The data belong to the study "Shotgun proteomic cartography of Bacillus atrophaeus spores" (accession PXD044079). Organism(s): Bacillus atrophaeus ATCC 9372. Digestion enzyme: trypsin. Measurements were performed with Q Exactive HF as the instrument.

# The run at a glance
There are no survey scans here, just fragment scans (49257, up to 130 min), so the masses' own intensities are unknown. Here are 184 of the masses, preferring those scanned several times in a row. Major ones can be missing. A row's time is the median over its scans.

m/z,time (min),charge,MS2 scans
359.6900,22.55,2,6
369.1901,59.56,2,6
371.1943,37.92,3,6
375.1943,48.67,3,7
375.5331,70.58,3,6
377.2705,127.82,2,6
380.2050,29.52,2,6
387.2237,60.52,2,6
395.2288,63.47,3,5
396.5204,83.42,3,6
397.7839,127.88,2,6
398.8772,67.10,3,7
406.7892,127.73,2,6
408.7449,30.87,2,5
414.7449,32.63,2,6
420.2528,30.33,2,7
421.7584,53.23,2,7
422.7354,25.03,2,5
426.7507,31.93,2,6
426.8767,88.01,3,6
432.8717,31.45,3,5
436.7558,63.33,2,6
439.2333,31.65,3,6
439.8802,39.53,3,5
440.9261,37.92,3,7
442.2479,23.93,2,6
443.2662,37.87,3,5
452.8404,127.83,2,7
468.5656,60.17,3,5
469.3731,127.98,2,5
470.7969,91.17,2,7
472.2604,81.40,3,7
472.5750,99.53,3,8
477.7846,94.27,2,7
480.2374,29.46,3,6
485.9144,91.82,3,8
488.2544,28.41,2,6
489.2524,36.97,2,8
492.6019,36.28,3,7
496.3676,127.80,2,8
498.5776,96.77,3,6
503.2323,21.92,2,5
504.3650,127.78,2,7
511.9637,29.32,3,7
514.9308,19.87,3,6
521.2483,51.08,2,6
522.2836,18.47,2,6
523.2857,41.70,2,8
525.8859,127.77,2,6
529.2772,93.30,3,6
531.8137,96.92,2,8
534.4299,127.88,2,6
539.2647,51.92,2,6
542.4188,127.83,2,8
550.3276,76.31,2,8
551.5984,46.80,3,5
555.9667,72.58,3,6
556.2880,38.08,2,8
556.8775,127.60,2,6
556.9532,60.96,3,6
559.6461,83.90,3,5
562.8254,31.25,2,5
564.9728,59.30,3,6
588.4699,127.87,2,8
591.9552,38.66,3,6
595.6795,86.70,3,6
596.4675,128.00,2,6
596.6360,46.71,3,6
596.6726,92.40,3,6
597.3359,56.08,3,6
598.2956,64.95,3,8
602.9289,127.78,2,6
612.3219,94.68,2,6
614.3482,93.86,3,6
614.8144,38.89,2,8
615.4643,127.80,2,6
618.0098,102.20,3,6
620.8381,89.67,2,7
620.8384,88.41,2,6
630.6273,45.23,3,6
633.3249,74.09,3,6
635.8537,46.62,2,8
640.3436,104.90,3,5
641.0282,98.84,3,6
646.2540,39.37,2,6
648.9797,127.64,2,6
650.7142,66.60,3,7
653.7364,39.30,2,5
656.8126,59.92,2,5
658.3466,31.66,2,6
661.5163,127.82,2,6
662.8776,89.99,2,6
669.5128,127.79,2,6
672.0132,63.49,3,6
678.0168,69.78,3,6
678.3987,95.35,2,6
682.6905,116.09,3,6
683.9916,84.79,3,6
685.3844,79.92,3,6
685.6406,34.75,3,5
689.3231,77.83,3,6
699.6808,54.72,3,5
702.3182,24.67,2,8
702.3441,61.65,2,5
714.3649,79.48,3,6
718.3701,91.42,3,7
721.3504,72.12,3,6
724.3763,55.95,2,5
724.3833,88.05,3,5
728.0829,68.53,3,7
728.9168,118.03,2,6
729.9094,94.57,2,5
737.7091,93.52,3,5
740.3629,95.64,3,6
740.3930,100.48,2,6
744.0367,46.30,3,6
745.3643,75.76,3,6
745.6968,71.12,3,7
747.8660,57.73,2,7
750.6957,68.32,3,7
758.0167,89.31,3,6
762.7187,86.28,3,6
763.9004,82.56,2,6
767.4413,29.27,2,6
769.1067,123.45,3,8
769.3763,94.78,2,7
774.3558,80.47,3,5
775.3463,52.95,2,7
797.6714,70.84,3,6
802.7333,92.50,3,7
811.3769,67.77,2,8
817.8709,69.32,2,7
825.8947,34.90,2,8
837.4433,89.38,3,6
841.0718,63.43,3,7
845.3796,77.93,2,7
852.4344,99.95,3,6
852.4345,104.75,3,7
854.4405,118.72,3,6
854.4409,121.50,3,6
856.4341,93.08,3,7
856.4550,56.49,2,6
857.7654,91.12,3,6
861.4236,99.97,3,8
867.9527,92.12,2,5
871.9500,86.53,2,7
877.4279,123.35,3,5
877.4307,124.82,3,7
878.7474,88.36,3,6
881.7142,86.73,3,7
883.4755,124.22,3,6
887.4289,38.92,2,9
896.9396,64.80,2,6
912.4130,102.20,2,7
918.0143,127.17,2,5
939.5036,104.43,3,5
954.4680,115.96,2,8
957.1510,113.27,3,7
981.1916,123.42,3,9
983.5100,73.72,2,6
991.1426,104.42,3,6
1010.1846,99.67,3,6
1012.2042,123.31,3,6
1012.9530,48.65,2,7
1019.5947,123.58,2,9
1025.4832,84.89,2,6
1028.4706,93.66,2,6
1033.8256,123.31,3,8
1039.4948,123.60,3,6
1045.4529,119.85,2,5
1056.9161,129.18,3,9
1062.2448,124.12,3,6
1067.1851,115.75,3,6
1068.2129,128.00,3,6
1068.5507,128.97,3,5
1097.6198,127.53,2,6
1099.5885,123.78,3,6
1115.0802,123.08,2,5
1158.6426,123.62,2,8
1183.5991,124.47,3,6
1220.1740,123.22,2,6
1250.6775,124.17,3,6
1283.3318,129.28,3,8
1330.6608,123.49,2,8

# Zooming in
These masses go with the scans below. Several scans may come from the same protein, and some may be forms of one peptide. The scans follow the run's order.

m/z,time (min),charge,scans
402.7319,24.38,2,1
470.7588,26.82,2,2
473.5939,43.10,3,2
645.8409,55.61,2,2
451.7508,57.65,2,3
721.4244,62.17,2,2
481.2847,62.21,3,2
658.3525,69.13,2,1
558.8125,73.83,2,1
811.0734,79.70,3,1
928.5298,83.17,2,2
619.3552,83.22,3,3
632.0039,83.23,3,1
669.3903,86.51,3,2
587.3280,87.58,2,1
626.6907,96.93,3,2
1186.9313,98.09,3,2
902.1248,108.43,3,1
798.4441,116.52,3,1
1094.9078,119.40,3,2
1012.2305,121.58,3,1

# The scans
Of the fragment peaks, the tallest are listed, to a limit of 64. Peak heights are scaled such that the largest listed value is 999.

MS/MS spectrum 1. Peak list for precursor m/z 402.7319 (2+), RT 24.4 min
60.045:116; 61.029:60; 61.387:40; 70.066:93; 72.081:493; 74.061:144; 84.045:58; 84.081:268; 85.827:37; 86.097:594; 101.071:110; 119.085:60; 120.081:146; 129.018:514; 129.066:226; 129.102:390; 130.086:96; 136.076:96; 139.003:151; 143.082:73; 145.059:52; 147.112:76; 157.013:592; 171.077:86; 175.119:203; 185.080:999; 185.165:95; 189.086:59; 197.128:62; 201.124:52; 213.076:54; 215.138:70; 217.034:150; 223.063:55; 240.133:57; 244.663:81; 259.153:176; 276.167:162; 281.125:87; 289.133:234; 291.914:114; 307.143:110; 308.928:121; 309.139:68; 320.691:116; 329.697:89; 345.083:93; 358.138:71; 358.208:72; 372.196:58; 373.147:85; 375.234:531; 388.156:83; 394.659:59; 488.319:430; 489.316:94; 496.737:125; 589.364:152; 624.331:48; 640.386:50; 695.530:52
Likeliest peptide: AGSTLVTR, probability 99%
Explained peaks: 60.045 [imm. S]; 72.081 [imm. V]; 74.061 [imm. T]; 86.097 [imm. L/I]; 101.071 [a2]; 129.066 [b2]; 175.119 [y1]; 244.663 [y4++]; 276.167 [y2]; 329.697 [y6-H2O++]; 358.208 [y3-NH3]; 375.234 [y3]; 488.319 [y4]; 589.364 [y5]

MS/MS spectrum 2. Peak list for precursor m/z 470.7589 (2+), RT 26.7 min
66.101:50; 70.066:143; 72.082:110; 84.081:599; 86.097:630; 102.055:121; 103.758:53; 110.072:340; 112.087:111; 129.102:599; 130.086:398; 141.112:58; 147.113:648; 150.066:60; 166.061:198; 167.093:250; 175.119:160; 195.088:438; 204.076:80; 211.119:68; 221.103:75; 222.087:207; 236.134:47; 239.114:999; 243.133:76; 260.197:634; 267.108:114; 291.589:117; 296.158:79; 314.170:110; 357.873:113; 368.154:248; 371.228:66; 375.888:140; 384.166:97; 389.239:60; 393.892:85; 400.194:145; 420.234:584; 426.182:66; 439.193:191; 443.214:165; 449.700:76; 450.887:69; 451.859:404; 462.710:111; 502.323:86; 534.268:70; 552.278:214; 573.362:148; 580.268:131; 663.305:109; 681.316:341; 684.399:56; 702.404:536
Likeliest peptide: THEALEIK, probability 99%
Explained peaks: 84.081 [imm. K-NH3]; 86.097 [imm. L/I]; 102.055 [imm. E]; 110.072 [imm. H]; 129.102 [y1-H2O]; 130.086 [y1-NH3]; 147.113 [y1]; 211.119 [a2]; 221.103 [b2-H2O]; 239.114 [b2]; 243.133 [LE internal]; 260.197 [y2]; 267.108 [HE internal]; 296.158 [EAL-H2O internal]; 314.170 [EAL internal]; 368.154 [b3]; 371.228 [y3-H2O]; 389.239 [y3]; 420.234 [y7++]; 439.193 [b4]; 443.214 [EALE internal]; 502.323 [y4]; 534.268 [b5-H2O]; 552.278 [b5]; 573.362 [y5]; 663.305 [b6-H2O]; 681.316 [b6]; 702.404 [y6]

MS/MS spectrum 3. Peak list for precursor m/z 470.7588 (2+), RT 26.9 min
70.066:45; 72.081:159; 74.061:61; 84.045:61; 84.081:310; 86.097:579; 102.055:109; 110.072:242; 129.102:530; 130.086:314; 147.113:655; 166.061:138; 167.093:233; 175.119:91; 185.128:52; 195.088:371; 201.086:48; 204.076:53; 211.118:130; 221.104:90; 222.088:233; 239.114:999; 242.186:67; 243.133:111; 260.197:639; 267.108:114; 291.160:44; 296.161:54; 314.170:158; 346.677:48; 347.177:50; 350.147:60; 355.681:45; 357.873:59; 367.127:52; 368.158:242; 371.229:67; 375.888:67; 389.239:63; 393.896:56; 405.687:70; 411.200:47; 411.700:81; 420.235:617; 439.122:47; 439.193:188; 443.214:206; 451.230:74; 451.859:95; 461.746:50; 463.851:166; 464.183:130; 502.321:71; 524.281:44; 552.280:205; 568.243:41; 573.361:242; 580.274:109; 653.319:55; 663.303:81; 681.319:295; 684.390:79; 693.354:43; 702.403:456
The same precursor as scan 2 and at about the same time. Recurring here: scan 2's b6, y1, y2, y3, y4, y5, y6 and y7++.
Likeliest peptide: THEALEIK, probability 99%
Explained peaks: 74.061 [a1]; 84.045 [imm. E-H2O]; 84.081 [imm. K-NH3]; 86.097 [imm. L/I]; 102.055 [imm. E]; 110.072 [imm. H]; 129.102 [y1-H2O]; 130.086 [y1-NH3]; 147.113 [y1]; 185.128 [AL internal]; 201.086 [EA internal]; 211.118 [a2]; 221.104 [b2-H2O]; 239.114 [b2]; 242.186 [y2-H2O]; 243.133 [LE internal]; 260.197 [y2]; 267.108 [HE internal]; 296.161 [EAL-H2O internal]; 314.170 [EAL internal]; 350.147 [b3-H2O]; 368.158 [b3]; 371.229 [y3-H2O]; 389.239 [y3]; 411.200 [a4]; 420.235 [y7++]; 439.193 [b4]; 443.214 [EALE internal]; 451.230 [HEAL internal]; 502.321 [y4]; 524.281 [a5]; 552.280 [b5]; 573.361 [y5]; 663.303 [b6-H2O]; 681.319 [b6]; 684.390 [y6-H2O]; 702.403 [y6]

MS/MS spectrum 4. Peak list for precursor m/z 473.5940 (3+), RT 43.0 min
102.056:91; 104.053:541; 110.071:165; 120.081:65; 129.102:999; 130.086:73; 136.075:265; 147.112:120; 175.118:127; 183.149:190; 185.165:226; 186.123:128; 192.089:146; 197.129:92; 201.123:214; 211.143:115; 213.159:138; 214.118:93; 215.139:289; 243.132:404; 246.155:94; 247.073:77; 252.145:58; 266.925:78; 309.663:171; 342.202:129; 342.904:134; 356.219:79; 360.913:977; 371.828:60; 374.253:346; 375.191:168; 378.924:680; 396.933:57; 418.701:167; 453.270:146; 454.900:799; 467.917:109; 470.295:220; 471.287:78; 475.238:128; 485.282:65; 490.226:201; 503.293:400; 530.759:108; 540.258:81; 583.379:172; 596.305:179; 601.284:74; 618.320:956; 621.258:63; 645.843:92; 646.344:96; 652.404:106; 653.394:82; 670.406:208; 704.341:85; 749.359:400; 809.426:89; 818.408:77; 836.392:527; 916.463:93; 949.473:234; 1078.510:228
Likeliest peptide: KVIELSMDEARK, probability 99%
Explained peaks: 102.056 [imm. E]; 104.053 [imm. M]; 129.102 [y1-H2O]; 130.086 [y1-NH3]; 147.112 [y1]; 185.165 [VI-CO internal]; 201.123 [LS internal]; 211.143 [b2-NH3]; 213.159 [VI internal]; 215.139 [IE-CO internal]; 243.132 [IE internal]; 247.073 [MD internal]; 309.663 [y5++]; 342.202 [VIE internal]; 356.219 [IEL internal]; 374.253 [y3]; 418.701 [y7++]; 453.270 [b4-NH3]; 467.917 [precursor-NH3+++]; 470.295 [b4]; 475.238 [y8++]; 485.282 [y4-H2O]; 503.293 [y4]; 530.759 [y9-H2O++]; 583.379 [b5]; 596.305 [y10++]; 601.284 [y5-NH3]; 618.320 [y5]; 645.843 [y11++]; 646.344 [y11++ iso1]; 652.404 [b6-H2O]; 653.394 [b6-NH3]; 670.406 [b6]; 749.359 [y6]; 836.392 [y7]; 949.473 [y8]; 1078.510 [y9]

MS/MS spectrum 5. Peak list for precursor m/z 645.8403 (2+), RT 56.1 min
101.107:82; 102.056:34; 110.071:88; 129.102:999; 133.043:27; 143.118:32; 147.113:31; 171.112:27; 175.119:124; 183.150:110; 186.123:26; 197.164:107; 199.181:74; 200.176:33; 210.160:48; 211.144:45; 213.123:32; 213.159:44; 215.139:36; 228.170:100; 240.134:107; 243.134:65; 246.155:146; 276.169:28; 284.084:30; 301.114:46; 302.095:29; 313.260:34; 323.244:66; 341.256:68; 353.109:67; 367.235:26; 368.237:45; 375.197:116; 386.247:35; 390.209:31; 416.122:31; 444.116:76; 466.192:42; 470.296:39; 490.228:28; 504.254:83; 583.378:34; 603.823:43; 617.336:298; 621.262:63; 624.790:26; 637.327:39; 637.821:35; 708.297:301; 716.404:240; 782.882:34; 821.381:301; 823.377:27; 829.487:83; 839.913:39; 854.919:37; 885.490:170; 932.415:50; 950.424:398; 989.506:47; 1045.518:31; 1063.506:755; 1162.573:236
Relative to scan 4, this peptide measures about 128.09 Da lighter. Recurring here: that scan's b4 and b5. Shifted by that mass: scan 4's y3 to 246.155 (y2 here), y4 to 375.197 (y3 here), y5 to 490.228 (y4 here), y6 to 621.262 (y5 here), y7 to 708.297 (y6 here).
Likeliest peptide: KVIELSMDEAR, probability 99%
Explained peaks: 101.107 [a1]; 102.056 [imm. E]; 175.119 [y1]; 200.176 [a2]; 210.160 [b2-H2O]; 211.144 [b2-NH3]; 213.159 [VI internal]; 215.139 [IE-CO internal]; 228.170 [b2]; 243.134 [IE internal]; 246.155 [y2]; 313.260 [a3]; 323.244 [b3-H2O]; 341.256 [b3]; 375.197 [y3]; 470.296 [b4]; 490.228 [y4]; 583.378 [b5]; 621.262 [y5]; 637.327 [precursor-NH3++]; 708.297 [y6]; 821.381 [y7]; 932.415 [y8-H2O]; 950.424 [y8]; 1045.518 [b9]; 1063.506 [y9]; 1162.573 [y10]
Probable second peptide in the scan: EGDC(+57.02)LVLNNTR, 2+, precursor 645.81. Ions: 302.095 [b3]; 390.209 [y3]; 504.254 [y4]; 617.336 [y5]; 716.404 [y6]; 829.487 [y7]

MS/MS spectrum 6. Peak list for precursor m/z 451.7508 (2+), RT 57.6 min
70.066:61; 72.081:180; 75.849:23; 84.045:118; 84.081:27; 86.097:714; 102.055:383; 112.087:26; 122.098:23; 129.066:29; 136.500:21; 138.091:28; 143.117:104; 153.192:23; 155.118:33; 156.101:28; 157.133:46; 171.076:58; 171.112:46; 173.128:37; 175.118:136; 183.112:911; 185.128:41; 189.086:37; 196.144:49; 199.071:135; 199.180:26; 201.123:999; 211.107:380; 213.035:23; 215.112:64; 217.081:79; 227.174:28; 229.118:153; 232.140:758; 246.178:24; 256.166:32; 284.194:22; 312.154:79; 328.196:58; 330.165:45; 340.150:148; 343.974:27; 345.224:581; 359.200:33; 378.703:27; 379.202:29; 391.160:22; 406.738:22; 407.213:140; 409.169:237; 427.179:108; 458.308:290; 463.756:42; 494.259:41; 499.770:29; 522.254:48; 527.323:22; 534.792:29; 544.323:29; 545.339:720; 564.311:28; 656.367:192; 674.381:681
Likeliest peptide: EVESLIGR, probability 99%
Explained peaks: 72.081 [imm. V]; 84.045 [imm. E-H2O]; 86.097 [imm. L/I]; 102.055 [a1]; 112.087 [imm. R-NH3]; 143.117 [IG-CO internal]; 171.112 [IG internal]; 175.118 [y1]; 189.086 [ES-CO internal]; 199.071 [ES-H2O internal]; 199.180 [LI-CO internal]; 201.123 [a2]; 211.107 [b2-H2O]; 215.112 [y2-NH3]; 217.081 [ES internal]; 227.174 [LI internal]; 229.118 [b2]; 232.140 [y2]; 284.194 [LIG internal]; 328.196 [y3-NH3]; 330.165 [a3]; 340.150 [b3-H2O]; 345.224 [y3]; 427.179 [b4-H2O]; 458.308 [y4]; 527.323 [y5-H2O]; 545.339 [y5]; 656.367 [y6-H2O]; 674.381 [y6]

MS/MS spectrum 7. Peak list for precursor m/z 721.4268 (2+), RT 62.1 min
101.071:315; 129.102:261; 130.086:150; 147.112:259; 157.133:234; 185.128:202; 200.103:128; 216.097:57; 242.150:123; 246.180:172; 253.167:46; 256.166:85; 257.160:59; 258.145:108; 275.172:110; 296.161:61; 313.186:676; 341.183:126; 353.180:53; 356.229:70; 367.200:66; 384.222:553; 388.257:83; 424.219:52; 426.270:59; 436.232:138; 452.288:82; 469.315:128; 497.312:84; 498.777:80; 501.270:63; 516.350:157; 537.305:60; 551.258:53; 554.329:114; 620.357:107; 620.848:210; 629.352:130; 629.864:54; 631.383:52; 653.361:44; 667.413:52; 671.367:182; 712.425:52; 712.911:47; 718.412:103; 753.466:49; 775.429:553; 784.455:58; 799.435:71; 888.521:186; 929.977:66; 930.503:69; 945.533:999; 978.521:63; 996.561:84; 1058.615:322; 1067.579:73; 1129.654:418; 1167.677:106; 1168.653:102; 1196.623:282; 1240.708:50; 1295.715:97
Likeliest peptide: ALQALGLGSDKIQK, probability 90%
Explained peaks: 101.071 [imm. Q]; 129.102 [y1-H2O]; 130.086 [y1-NH3]; 147.112 [y1]; 157.133 [a2]; 185.128 [b2]; 200.103 [QA internal]; 242.150 [LQ internal]; 257.160 [y2-H2O]; 258.145 [y2-NH3]; 275.172 [y2]; 296.161 [b3-NH3]; 313.186 [b3]; 356.229 [a4]; 367.200 [b4-NH3]; 384.222 [b4]; 388.257 [y3]; 426.270 [LQAL internal]; 469.315 [a5]; 497.312 [b5]; 516.350 [y4]; 537.305 [b6-NH3]; 554.329 [b6]; 620.357 [y12-H2O++]; 620.848 [y12-NH3++]; 629.352 [y12++]; 631.383 [y5]; 667.413 [b7]; 712.425 [precursor-H2O++]; 712.911 [precursor-NH3++]; 718.412 [y6]; 775.429 [y7]; 888.521 [y8]; 945.533 [y9]; 1058.615 [y10]; 1129.654 [y11]; 1167.677 [b12]; 1240.708 [y12-NH3]; 1295.715 [b13]

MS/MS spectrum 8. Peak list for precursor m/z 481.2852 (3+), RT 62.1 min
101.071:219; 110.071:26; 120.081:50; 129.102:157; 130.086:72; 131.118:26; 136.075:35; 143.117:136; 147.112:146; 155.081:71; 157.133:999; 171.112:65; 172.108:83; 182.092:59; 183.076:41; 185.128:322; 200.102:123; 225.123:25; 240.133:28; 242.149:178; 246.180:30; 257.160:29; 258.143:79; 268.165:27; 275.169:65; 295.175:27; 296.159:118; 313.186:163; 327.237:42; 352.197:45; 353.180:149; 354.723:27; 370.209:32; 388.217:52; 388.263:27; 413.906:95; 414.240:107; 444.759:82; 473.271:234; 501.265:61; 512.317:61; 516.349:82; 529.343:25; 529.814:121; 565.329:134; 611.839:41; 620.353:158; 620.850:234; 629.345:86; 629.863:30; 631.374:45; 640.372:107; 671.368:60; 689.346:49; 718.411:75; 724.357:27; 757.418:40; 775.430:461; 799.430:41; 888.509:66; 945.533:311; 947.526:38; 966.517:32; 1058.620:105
Same neutral mass as scan 7, in a different charge state and at about the same time. Shared peaks include scan 7's y2, y4, y5, y6, y7, y8, y9 and y10.
Likeliest peptide: ALQALGLGSDKIQK, probability 99%
Explained peaks: 101.071 [imm. Q]; 129.102 [y1-H2O]; 130.086 [y1-NH3]; 143.117 [LG-CO internal]; 147.112 [y1]; 157.133 [a2]; 171.112 [LG internal]; 172.108 [QA-CO internal]; 185.128 [b2]; 200.102 [QA internal]; 242.149 [LQ internal]; 257.160 [y2-H2O]; 258.143 [y2-NH3]; 275.169 [y2]; 295.175 [b3-H2O]; 296.159 [b3-NH3]; 313.186 [b3]; 370.209 [QALG internal]; 388.217 [y7++]; 444.759 [y8++]; 473.271 [y9++]; 516.349 [y4]; 529.814 [y10++]; 565.329 [y11++]; 620.353 [y12-H2O++]; 620.850 [y12-NH3++]; 631.374 [y5]; 718.411 [y6]; 757.418 [y7-H2O]; 775.430 [y7]; 888.509 [y8]; 945.533 [y9]; 1058.620 [y10]

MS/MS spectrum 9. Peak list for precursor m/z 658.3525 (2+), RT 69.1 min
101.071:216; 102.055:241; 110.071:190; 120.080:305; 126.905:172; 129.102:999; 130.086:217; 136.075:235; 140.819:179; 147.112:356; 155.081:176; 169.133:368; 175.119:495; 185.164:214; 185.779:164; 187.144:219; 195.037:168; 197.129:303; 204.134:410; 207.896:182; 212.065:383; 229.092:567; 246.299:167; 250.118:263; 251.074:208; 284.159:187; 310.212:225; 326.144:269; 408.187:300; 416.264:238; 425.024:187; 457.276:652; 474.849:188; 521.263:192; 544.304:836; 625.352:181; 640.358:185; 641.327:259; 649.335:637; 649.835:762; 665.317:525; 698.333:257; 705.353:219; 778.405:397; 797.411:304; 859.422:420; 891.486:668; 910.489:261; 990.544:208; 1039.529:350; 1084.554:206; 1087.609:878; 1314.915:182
Likeliest peptide: NNPVLIGEPGVGK + a sodium ion in place of a proton (+21.982 Da) (site open), probability 90%
Explained peaks: 129.102 [y1-H2O]; 130.086 [y1-NH3]; 147.112 [y1]; 155.081 [PG internal]; 169.133 [PV-CO internal]; 197.129 [PV internal]; 204.134 [y2]; 212.065 [b2-NH3]; 229.092 [b2]; 310.212 [PVL internal]; 326.144 [b3]; 408.187 [b4-NH3]; 457.276 [y5]; 521.263 [b5-NH3]; 544.304 [y11++]; 649.335 [precursor-H2O++]; 649.835 [precursor-NH3++]; 665.317 [y7]; 778.405 [y8]; 859.422 [b8]; 891.486 [y9]; 990.544 [y10]; 1087.609 [y11]

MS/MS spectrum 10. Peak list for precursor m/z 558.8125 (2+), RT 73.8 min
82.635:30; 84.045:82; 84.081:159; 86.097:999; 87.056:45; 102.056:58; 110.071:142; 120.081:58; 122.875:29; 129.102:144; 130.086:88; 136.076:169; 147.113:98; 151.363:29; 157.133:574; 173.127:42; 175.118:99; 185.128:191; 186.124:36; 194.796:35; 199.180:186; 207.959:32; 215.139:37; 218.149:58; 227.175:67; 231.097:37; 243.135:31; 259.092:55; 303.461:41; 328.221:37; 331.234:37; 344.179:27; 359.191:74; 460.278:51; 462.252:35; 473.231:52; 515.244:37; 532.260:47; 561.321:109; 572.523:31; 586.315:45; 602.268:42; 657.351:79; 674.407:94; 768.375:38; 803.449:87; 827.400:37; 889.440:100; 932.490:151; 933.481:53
Likeliest peptide: AIEEITEIAK, probability 99%
Explained peaks: 84.045 [imm. E-H2O]; 84.081 [imm. K-NH3]; 86.097 [imm. L/I]; 102.056 [imm. E]; 129.102 [y1-H2O]; 130.086 [y1-NH3]; 147.113 [y1]; 157.133 [a2]; 185.128 [b2]; 215.139 [IT internal]; 218.149 [y2]; 231.097 [TE internal]; 243.135 [IE internal]; 259.092 [EE internal]; 331.234 [y3]; 344.179 [EIT internal]; 460.278 [y4]; 561.321 [y5]; 657.351 [b6]; 674.407 [y6]; 768.375 [b7-H2O]; 803.449 [y7]; 932.490 [y8]
Probable second peptide in the scan: ILTMAINPDK, 2+, precursor 558.31. Ions: 227.175 [b2]; 328.221 [b3]; 359.191 [y3]; 473.231 [y4]; 586.315 [y5]; 889.440 [y8]

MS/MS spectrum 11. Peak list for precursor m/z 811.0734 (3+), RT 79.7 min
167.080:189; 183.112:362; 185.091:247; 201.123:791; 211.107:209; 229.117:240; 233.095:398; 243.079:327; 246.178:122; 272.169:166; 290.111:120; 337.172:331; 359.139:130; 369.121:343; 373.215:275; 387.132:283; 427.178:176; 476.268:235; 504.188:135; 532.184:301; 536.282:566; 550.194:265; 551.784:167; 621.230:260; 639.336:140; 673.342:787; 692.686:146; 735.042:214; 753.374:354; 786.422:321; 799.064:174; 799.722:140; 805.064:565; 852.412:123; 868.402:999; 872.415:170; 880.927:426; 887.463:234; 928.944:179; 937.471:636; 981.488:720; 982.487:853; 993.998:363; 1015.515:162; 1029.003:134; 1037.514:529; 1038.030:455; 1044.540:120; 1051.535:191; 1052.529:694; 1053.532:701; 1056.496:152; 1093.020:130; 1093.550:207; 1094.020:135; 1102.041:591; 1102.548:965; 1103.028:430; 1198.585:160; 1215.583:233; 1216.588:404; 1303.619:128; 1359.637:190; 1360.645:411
Likeliest peptide: EVESLIGRGQEMSQTIHYTPR, probability 99%
Explained peaks: 201.123 [a2]; 211.107 [b2-H2O]; 229.117 [b2]; 272.169 [y2]; 337.172 [y5++]; 373.215 [y3]; 427.178 [b4-H2O]; 536.282 [y4]; 551.784 [y9++]; 673.342 [y5]; 786.422 [y6]; 805.064 [precursor-H2O+++]; 852.412 [y14++]; 872.415 [y15-NH3++]; 880.927 [y15++]; 887.463 [y7]; 928.944 [y16-NH3++]; 937.471 [y16++]; 993.998 [y17++]; 1015.515 [y8]; 1029.003 [y18-NH3++]; 1037.514 [y18++]; 1051.535 [b10-H2O]; 1052.529 [b10-NH3]; 1053.532 [b10-NH3 iso1]; 1093.020 [y19-H2O++]; 1093.550 [y19-NH3++]; 1102.041 [y19++]; 1102.548 [y9]; 1198.585 [b11]; 1215.583 [y10-H2O]; 1216.588 [y10-NH3]

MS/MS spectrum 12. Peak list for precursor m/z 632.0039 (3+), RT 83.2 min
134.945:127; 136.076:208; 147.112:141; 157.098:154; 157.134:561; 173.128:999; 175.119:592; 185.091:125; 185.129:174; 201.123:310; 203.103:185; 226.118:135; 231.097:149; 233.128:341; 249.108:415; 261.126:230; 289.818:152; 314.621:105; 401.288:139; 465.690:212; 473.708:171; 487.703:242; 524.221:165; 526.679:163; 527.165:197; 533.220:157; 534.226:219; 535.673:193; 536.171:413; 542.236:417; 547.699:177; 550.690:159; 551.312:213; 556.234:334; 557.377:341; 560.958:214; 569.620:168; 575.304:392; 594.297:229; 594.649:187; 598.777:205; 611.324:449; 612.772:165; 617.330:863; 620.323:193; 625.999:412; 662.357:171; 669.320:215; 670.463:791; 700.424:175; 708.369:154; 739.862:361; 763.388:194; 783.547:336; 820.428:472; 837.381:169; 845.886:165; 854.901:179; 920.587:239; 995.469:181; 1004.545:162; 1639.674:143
Likeliest peptide: LGHNNIGTEHILLGLVR, carrying a calcium ion in place of two protons (+37.947 Da) at an undetermined site, probability 40%
Explained peaks: 175.119 [y1]; 487.703 [b9++]; 556.234 [b10++]; 557.377 [y5]; 575.304 [y15+++]; 612.772 [b11++]; 625.999 [precursor-H2O+++]; 669.320 [b12++]; 670.463 [y6]; 783.547 [y7]

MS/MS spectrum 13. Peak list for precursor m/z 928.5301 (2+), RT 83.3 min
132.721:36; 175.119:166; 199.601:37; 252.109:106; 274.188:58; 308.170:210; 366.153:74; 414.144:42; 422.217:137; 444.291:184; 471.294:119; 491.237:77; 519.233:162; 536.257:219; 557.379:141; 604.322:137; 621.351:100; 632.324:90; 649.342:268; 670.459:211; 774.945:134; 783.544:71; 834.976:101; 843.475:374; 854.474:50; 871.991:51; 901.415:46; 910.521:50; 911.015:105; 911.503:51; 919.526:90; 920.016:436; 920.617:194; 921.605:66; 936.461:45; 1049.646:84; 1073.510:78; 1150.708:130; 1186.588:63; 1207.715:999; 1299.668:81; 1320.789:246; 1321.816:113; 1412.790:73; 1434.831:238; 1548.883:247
Likeliest peptide: LGHNNIGTEHILLGLVR, probability 99%
Explained peaks: 175.119 [y1]; 252.109 [HN internal]; 274.188 [y2]; 308.170 [b3]; 366.153 [HNN internal]; 422.217 [b4]; 444.291 [y4]; 519.233 [b5-NH3]; 536.257 [b5]; 557.379 [y5]; 632.324 [b6-NH3]; 649.342 [b6]; 670.459 [y6]; 774.945 [y14++]; 783.544 [y7]; 834.976 [y15-NH3++]; 843.475 [y15++]; 871.991 [y16++]; 919.526 [precursor-H2O++]; 920.016 [precursor-NH3++]; 920.617 [y8]; 936.461 [b9]; 1049.646 [y9]; 1073.510 [b10]; 1150.708 [y10]; 1186.588 [b11]; 1207.715 [y11]; 1299.668 [b12]; 1320.789 [y12]; 1434.831 [y13]; 1548.883 [y14]

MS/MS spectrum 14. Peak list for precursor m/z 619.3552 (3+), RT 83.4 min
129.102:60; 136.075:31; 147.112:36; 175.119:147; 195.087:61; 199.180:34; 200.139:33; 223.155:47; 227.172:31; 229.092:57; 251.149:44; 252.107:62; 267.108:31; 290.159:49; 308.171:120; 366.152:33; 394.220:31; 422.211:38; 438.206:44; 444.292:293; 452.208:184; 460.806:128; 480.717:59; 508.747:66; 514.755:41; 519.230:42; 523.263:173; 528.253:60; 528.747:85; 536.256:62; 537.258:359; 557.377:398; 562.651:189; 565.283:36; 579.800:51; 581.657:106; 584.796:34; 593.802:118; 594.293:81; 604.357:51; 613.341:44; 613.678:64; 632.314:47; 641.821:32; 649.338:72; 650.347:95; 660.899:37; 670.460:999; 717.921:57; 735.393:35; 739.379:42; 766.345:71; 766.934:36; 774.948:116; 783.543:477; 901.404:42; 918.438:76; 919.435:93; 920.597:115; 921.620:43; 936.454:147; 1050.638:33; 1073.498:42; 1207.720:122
Same neutral mass as scan 13, at another charge and at about the same time. Shared peaks include that scan's y1, y4, y5, y6, y7, y8, y11 and y14++.
Likeliest peptide: LGHNNIGTEHILLGLVR, probability 99%
Explained peaks: 175.119 [y1]; 195.087 [GH internal]; 223.155 [HI-CO internal]; 229.092 [NN internal]; 251.149 [HI internal]; 252.107 [HN internal]; 267.108 [EH internal]; 290.159 [b3-H2O]; 308.171 [b3]; 366.152 [HNN internal]; 394.220 [a4]; 422.211 [b4]; 444.292 [y4]; 460.806 [y8++]; 519.230 [b5-NH3]; 528.253 [b10-H2O++]; 528.747 [b10-NH3++]; 536.256 [b5]; 537.258 [b10++]; 557.377 [y5]; 562.651 [y15+++]; 581.657 [y16+++]; 584.796 [b11-H2O++]; 593.802 [b11++]; 604.357 [y11++]; 613.341 [precursor-H2O+++]; 613.678 [precursor-NH3+++]; 632.314 [b6-NH3]; 641.821 [b12-NH3++]; 649.338 [b6]; 650.347 [b12++]; 660.899 [y12++]; 670.460 [y6]; 717.921 [y13++]; 735.393 [b14++]; 774.948 [y14++]; 783.543 [y7]; 918.438 [b9-H2O]; 919.435 [b9-NH3]; 920.597 [y8]; 936.454 [b9]; 1073.498 [b10]; 1207.720 [y11]

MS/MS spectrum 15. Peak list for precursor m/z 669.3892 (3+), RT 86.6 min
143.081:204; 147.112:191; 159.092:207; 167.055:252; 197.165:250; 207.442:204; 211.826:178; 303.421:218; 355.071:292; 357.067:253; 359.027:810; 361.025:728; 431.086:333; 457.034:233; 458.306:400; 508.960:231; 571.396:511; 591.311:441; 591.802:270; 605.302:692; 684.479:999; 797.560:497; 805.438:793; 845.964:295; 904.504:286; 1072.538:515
Likeliest peptide: KLGHSYVGTEHILLGLIR, probability 90%
Explained peaks: 458.306 [y4]; 571.396 [y5]; 605.302 [b11++]; 684.479 [y6]; 797.560 [y7]; 845.964 [y15-NH3++]; 1072.538 [b10]

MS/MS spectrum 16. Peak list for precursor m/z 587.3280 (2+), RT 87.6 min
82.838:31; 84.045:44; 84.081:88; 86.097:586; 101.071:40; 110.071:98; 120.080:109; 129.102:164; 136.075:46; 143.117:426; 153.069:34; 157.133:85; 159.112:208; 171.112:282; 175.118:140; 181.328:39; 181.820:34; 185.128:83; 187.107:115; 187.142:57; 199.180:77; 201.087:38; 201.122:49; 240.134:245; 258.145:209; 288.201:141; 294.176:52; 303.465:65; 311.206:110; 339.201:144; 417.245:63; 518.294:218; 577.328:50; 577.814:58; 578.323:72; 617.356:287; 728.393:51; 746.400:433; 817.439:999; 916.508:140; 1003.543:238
Likeliest peptide: GLSVAEVTELR, probability 99%
Explained peaks: 84.045 [imm. E-H2O]; 86.097 [imm. L/I]; 143.117 [a2]; 159.112 [SV-CO internal]; 171.112 [b2]; 175.118 [y1]; 187.107 [SV internal]; 201.087 [AE internal]; 201.122 [LS internal]; 240.134 [b3-H2O]; 258.145 [b3]; 288.201 [y2]; 339.201 [b4-H2O]; 417.245 [y3]; 518.294 [y4]; 578.323 [precursor-H2O++]; 617.356 [y5]; 728.393 [y6-H2O]; 746.400 [y6]; 817.439 [y7]; 916.508 [y8]; 1003.543 [y9]

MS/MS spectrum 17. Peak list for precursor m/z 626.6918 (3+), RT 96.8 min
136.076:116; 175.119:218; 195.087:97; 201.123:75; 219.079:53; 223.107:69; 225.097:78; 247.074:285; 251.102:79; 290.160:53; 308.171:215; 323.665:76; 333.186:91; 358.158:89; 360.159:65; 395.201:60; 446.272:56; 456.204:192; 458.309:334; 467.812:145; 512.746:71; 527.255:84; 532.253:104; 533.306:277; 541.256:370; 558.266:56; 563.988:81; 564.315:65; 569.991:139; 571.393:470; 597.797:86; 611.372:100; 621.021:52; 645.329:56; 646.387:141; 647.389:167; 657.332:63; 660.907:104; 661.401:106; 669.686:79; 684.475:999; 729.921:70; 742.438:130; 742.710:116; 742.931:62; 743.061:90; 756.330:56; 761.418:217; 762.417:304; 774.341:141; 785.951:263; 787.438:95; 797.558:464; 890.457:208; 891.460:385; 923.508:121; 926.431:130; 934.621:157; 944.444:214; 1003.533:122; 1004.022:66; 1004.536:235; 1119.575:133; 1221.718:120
Against scan 15, the neutral mass is about 128.09 Da lighter. Recurring here: scan 15's y4, y5, y6 and y7. Shifted by that mass, divided by the ion's charge: that scan's b10 to 944.444 (b9 here), b11++ to 541.256 (b10++ here).
Likeliest peptide: LGHSYVGTEHILLGLIR, probability 99%
Explained peaks: 136.076 [imm. Y]; 175.119 [y1]; 195.087 [GH internal]; 223.107 [SY-CO internal]; 225.097 [HS internal]; 251.102 [SY internal]; 290.160 [b3-H2O]; 308.171 [b3]; 395.201 [b4]; 458.309 [y4]; 467.812 [y8++]; 532.253 [b10-H2O++]; 541.256 [b10++]; 558.266 [b5]; 569.991 [y15+++]; 571.393 [y5]; 597.797 [b11++]; 611.372 [y11++]; 621.021 [precursor-NH3+++]; 645.329 [b12-H2O++]; 657.332 [b6]; 660.907 [y12++]; 684.475 [y6]; 742.438 [y13++]; 785.951 [y14++]; 797.558 [y7]; 926.431 [b9-H2O]; 934.621 [y8]; 944.444 [b9]; 1221.718 [y11]

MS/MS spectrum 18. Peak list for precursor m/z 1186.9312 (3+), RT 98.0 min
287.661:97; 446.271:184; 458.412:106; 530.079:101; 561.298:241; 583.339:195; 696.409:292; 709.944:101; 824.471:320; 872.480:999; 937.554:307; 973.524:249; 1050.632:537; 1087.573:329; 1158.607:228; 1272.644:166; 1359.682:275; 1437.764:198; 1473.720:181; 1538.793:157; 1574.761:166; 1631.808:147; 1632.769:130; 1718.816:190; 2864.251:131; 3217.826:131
Likeliest peptide: ARQQVLQLLGSNETGSSASGTNSNANTPTLDSLAR, probability 99%
Explained peaks: 446.271 [y4]; 561.298 [y5]; 583.339 [b5]; 696.409 [b6]; 824.471 [b7]; 872.480 [y8]; 937.554 [b8]; 973.524 [y9]; 1050.632 [b9]; 1087.573 [y10]; 1158.607 [y11]; 1272.644 [y12]; 1359.682 [y13]; 1437.764 [b13]; 1473.720 [y14]; 1574.761 [y15]; 1631.808 [y16]; 1718.816 [y17]

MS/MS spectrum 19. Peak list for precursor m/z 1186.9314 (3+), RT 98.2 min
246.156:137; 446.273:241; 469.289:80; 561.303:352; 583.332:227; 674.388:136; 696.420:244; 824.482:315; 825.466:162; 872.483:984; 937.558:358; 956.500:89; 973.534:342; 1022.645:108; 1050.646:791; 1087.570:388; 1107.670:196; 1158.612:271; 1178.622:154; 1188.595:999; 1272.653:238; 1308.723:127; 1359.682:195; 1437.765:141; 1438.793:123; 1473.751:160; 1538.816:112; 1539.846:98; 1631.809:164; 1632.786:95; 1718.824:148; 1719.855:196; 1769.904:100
Same precursor as scan 18 and at about the same time. Recurring here: that scan's y9, y10, y11, y12, y13, y14, y16 and y17.
Likeliest peptide: ARQQVLQLLGSNETGSSASGTNSNANTPTLDSLAR, probability 99%
Explained peaks: 246.156 [y2]; 446.273 [y4]; 469.289 [b8++]; 561.303 [y5]; 583.332 [b5]; 674.388 [y6]; 696.420 [b6]; 824.482 [b7]; 872.483 [y8]; 937.558 [b8]; 956.500 [y9-NH3]; 973.534 [y9]; 1022.645 [a9]; 1050.646 [b9]; 1087.570 [y10]; 1107.670 [b10]; 1158.612 [y11]; 1272.653 [y12]; 1308.723 [b12]; 1359.682 [y13]; 1437.765 [b13]; 1473.751 [y14]; 1538.816 [b14]; 1631.809 [y16]; 1718.824 [y17]; 1769.904 [b17]

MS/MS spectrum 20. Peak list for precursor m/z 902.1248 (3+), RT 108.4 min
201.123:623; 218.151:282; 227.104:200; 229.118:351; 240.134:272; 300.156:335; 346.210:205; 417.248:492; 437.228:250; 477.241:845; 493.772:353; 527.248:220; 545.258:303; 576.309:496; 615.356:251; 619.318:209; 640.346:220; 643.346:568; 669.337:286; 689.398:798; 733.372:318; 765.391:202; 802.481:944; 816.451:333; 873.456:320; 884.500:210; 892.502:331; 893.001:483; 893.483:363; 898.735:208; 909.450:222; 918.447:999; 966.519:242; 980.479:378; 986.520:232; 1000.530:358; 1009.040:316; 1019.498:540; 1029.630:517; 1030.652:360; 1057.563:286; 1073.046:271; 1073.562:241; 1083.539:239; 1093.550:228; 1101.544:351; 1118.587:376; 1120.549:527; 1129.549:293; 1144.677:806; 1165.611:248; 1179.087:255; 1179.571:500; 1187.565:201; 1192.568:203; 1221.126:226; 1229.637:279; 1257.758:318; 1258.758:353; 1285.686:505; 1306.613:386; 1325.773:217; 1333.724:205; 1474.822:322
Likeliest peptide: EVPEAPHEVLLALDATTGQNAMAQAK, probability 90%
Explained peaks: 201.123 [a2]; 218.151 [y2]; 229.118 [b2]; 300.156 [ALD internal]; 346.210 [y3]; 417.248 [y4]; 619.318 [y6]; 643.346 [b12++]; 689.398 [PHEVLL internal]; 733.372 [y7]; 918.447 [y9]; 986.520 [b19++]; 1019.498 [y10]; 1083.539 [b10-H2O]; 1120.549 [y11]; 1229.637 [y24-H2O++]; 1285.686 [b12]; 1306.613 [y13]

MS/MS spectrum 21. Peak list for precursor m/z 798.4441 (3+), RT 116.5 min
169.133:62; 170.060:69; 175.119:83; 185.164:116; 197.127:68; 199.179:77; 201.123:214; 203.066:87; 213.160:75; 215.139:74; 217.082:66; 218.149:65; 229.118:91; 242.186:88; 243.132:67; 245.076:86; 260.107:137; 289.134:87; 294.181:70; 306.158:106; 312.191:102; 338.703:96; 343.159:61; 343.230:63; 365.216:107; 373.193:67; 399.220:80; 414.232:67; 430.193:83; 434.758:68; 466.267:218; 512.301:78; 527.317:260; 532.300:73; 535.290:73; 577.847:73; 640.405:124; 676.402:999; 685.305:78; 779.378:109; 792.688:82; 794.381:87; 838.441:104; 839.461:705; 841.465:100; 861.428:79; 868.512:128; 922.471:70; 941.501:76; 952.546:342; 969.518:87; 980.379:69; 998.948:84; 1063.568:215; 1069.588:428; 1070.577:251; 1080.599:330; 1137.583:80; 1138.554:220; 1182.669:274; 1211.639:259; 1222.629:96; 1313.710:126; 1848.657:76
Likeliest peptide: LKVGELIDSNIMQLYPITFAK, probability 99%
Explained peaks: 197.127 [IT-H2O internal]; 201.123 [y2-NH3]; 203.066 [DS internal]; 215.139 [IT internal]; 218.149 [y2]; 229.118 [ID internal]; 242.186 [b2]; 243.132 [EL internal]; 260.107 [MQ internal]; 312.191 [b6-NH3++]; 338.703 [y6++]; 365.216 [y3]; 399.220 [VGEL internal]; 414.232 [KVGE internal]; 430.193 [IDSN internal]; 434.758 [b8++]; 466.267 [y4]; 527.317 [b5]; 532.300 [y9-NH3++]; 535.290 [b10++]; 640.405 [b6]; 676.402 [y6]; 839.461 [y7]; 868.512 [b8]; 952.546 [y8]; 1063.568 [y9-NH3]; 1069.588 [b10]; 1080.599 [y9]; 1182.669 [b11]; 1211.639 [y10]; 1313.710 [b12]

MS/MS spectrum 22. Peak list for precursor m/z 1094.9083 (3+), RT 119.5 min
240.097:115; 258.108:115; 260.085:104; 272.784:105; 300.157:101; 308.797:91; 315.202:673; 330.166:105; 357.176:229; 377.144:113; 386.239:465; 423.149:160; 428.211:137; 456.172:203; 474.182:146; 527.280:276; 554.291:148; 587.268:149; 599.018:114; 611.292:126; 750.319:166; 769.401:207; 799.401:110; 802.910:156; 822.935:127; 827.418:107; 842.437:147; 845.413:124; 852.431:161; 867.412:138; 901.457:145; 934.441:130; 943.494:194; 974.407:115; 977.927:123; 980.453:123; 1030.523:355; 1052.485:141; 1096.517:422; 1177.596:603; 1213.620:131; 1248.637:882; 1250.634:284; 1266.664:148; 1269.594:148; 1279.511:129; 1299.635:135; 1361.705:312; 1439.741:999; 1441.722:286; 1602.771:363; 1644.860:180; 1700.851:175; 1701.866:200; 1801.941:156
Likeliest peptide: AVEQVELTGLNDVLTGPNAIAFSTEDVIAPAK, probability 90%
Explained peaks: 240.097 [EQ-H2O internal]; 258.108 [EQ internal]; 300.157 [b3]; 315.202 [y3]; 357.176 [VEQ internal]; 386.239 [y4]; 428.211 [b4]; 527.280 [b5]; 769.401 [b7]; 842.437 [y17-NH3++]; 852.431 [b8-H2O]; 901.457 [y18++]; 943.494 [y9]; 1030.523 [y10]; 1177.596 [y11]; 1248.637 [y12]; 1361.705 [y13]; 1700.851 [y17]; 1701.866 [y17 iso1]; 1801.941 [y18]

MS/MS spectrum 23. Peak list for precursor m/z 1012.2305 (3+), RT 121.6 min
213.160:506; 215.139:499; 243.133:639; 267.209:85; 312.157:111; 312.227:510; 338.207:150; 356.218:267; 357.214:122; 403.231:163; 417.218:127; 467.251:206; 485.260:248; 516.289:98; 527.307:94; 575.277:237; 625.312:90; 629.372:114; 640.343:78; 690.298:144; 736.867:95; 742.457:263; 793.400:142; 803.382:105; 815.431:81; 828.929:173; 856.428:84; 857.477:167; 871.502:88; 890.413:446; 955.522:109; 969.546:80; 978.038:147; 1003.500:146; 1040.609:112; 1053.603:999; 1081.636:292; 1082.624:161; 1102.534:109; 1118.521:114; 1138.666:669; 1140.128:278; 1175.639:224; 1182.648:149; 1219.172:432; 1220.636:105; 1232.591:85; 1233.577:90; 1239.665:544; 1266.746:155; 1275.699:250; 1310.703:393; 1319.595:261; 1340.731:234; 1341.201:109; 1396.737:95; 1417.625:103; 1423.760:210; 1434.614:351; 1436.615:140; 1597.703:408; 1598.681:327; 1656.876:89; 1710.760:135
Likeliest peptide: EILELSAGSIIELDKLAGEPVDILVNQR, probability 99%
Explained peaks: 215.139 [a2]; 243.133 [b2]; 312.157 [PVD internal]; 338.207 [b3-H2O]; 356.218 [b3]; 357.214 [LDK internal]; 417.218 [y3]; 467.251 [b4-H2O]; 485.260 [b4]; 516.289 [y4]; 527.307 [y9++]; 629.372 [y5]; 742.457 [y6]; 857.477 [y7]; 1053.603 [y9]; 1140.128 [y21++]; 1175.639 [y22++]; 1182.648 [y10]; 1219.172 [y23++]; 1239.665 [y11]; 1275.699 [y24++]; 1310.703 [y12]
Probable second peptide in the scan: LVVLYDSNDISLDGDLDR, 2+, precursor 1011.51. Ions: 213.160 [b2]; 312.227 [b3]; 403.231 [y3]; 575.277 [y5]; 803.382 [y7]; 890.413 [y8]; 1003.500 [y9]; 1597.703 [y14]

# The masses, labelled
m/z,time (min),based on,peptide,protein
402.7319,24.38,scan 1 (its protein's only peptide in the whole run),AGSTLVTR,YitI (A0ABM5LV12) (rests on one peptide)
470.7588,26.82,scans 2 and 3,THEALEIK,rplJ
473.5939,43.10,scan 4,KVIELSMDEARK,ClpC (A0ABN3ZFB9)
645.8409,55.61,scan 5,KVIELSMDEAR,ClpC (A0ABN3ZFB9)
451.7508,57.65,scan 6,EVESLIGR,ClpC (A0ABN3ZFB9)
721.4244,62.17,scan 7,ALQALGLGSDKIQK,ClpC (A0ABN3ZFB9)
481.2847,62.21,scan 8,ALQALGLGSDKIQK,ClpC (A0ABN3ZFB9)
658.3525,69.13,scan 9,NNPVLIGEPGVGK with a sodium ion in place of a proton (+21.982 Da) (unlocalised),ClpC (A0ABN3ZFB9)
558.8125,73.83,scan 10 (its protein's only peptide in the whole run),AIEEITEIAK,Stage V sporulation protein R (A0ABM5LUD1) (rests on one peptide)
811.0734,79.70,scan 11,EVESLIGRGQEMSQTIHYTPR,ClpC (A0ABN3ZFB9)
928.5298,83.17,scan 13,LGHNNIGTEHILLGLVR,ClpC (A0ABN3ZFB9)
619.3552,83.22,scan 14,LGHNNIGTEHILLGLVR,ClpC (A0ABN3ZFB9)
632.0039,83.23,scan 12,LGHNNIGTEHILLGLVR with a calcium ion in place of two protons (+37.947 Da); the site is not settled (only a guess),"ClpC (A0ABN3ZFB9), if the peptide is right"
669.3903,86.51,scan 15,KLGHSYVGTEHILLGLIR,ClpC (A0ABN3ZFB9)
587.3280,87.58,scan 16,GLSVAEVTELR,rplJ
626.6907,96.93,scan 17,LGHSYVGTEHILLGLIR,ClpC (A0ABN3ZFB9)
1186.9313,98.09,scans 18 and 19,ARQQVLQLLGSNETGSSASGTNSNANTPTLDSLAR,ClpC (A0ABN3ZFB9)
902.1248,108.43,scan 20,EVPEAPHEVLLALDATTGQNAMAQAK,ftsY
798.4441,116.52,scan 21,LKVGELIDSNIMQLYPITFAK,Flagellar motor switch protein FliN (A0ABN3Z8Y2)
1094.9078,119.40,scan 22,AVEQVELTGLNDVLTGPNAIAFSTEDVIAPAK,rplJ
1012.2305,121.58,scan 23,EILELSAGSIIELDKLAGEPVDILVNQR,Flagellar motor switch protein FliN (A0ABN3Z8Y2)

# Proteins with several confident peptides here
- Scans 2, 3, 16 and 22: 3 peptides of Large ribosomal subunit protein uL10 (rplJ, A0ABM5M3K1). These scans cover residues 32-42, 63-94 and 102-109 of its 166 residues.
- Scans 4, 5, 6, 7, 8, 9, 11, 13, 14, 15, 17, 18 and 19: 10 peptides of ClpC (BATR1942_19040, A0ABN3ZFB9). These scans cover residues 24-40, 49-83, 86-114, 134-168 and 202-214 of its 812 residues. Scan 12 may belong here too.
- Scans 21 and 23: 2 peptides of Flagellar motor switch protein FliN (BATR1942_05960, A0ABN3Z8Y2). These scans cover residues 196-216 and 320-347 of its 379 residues.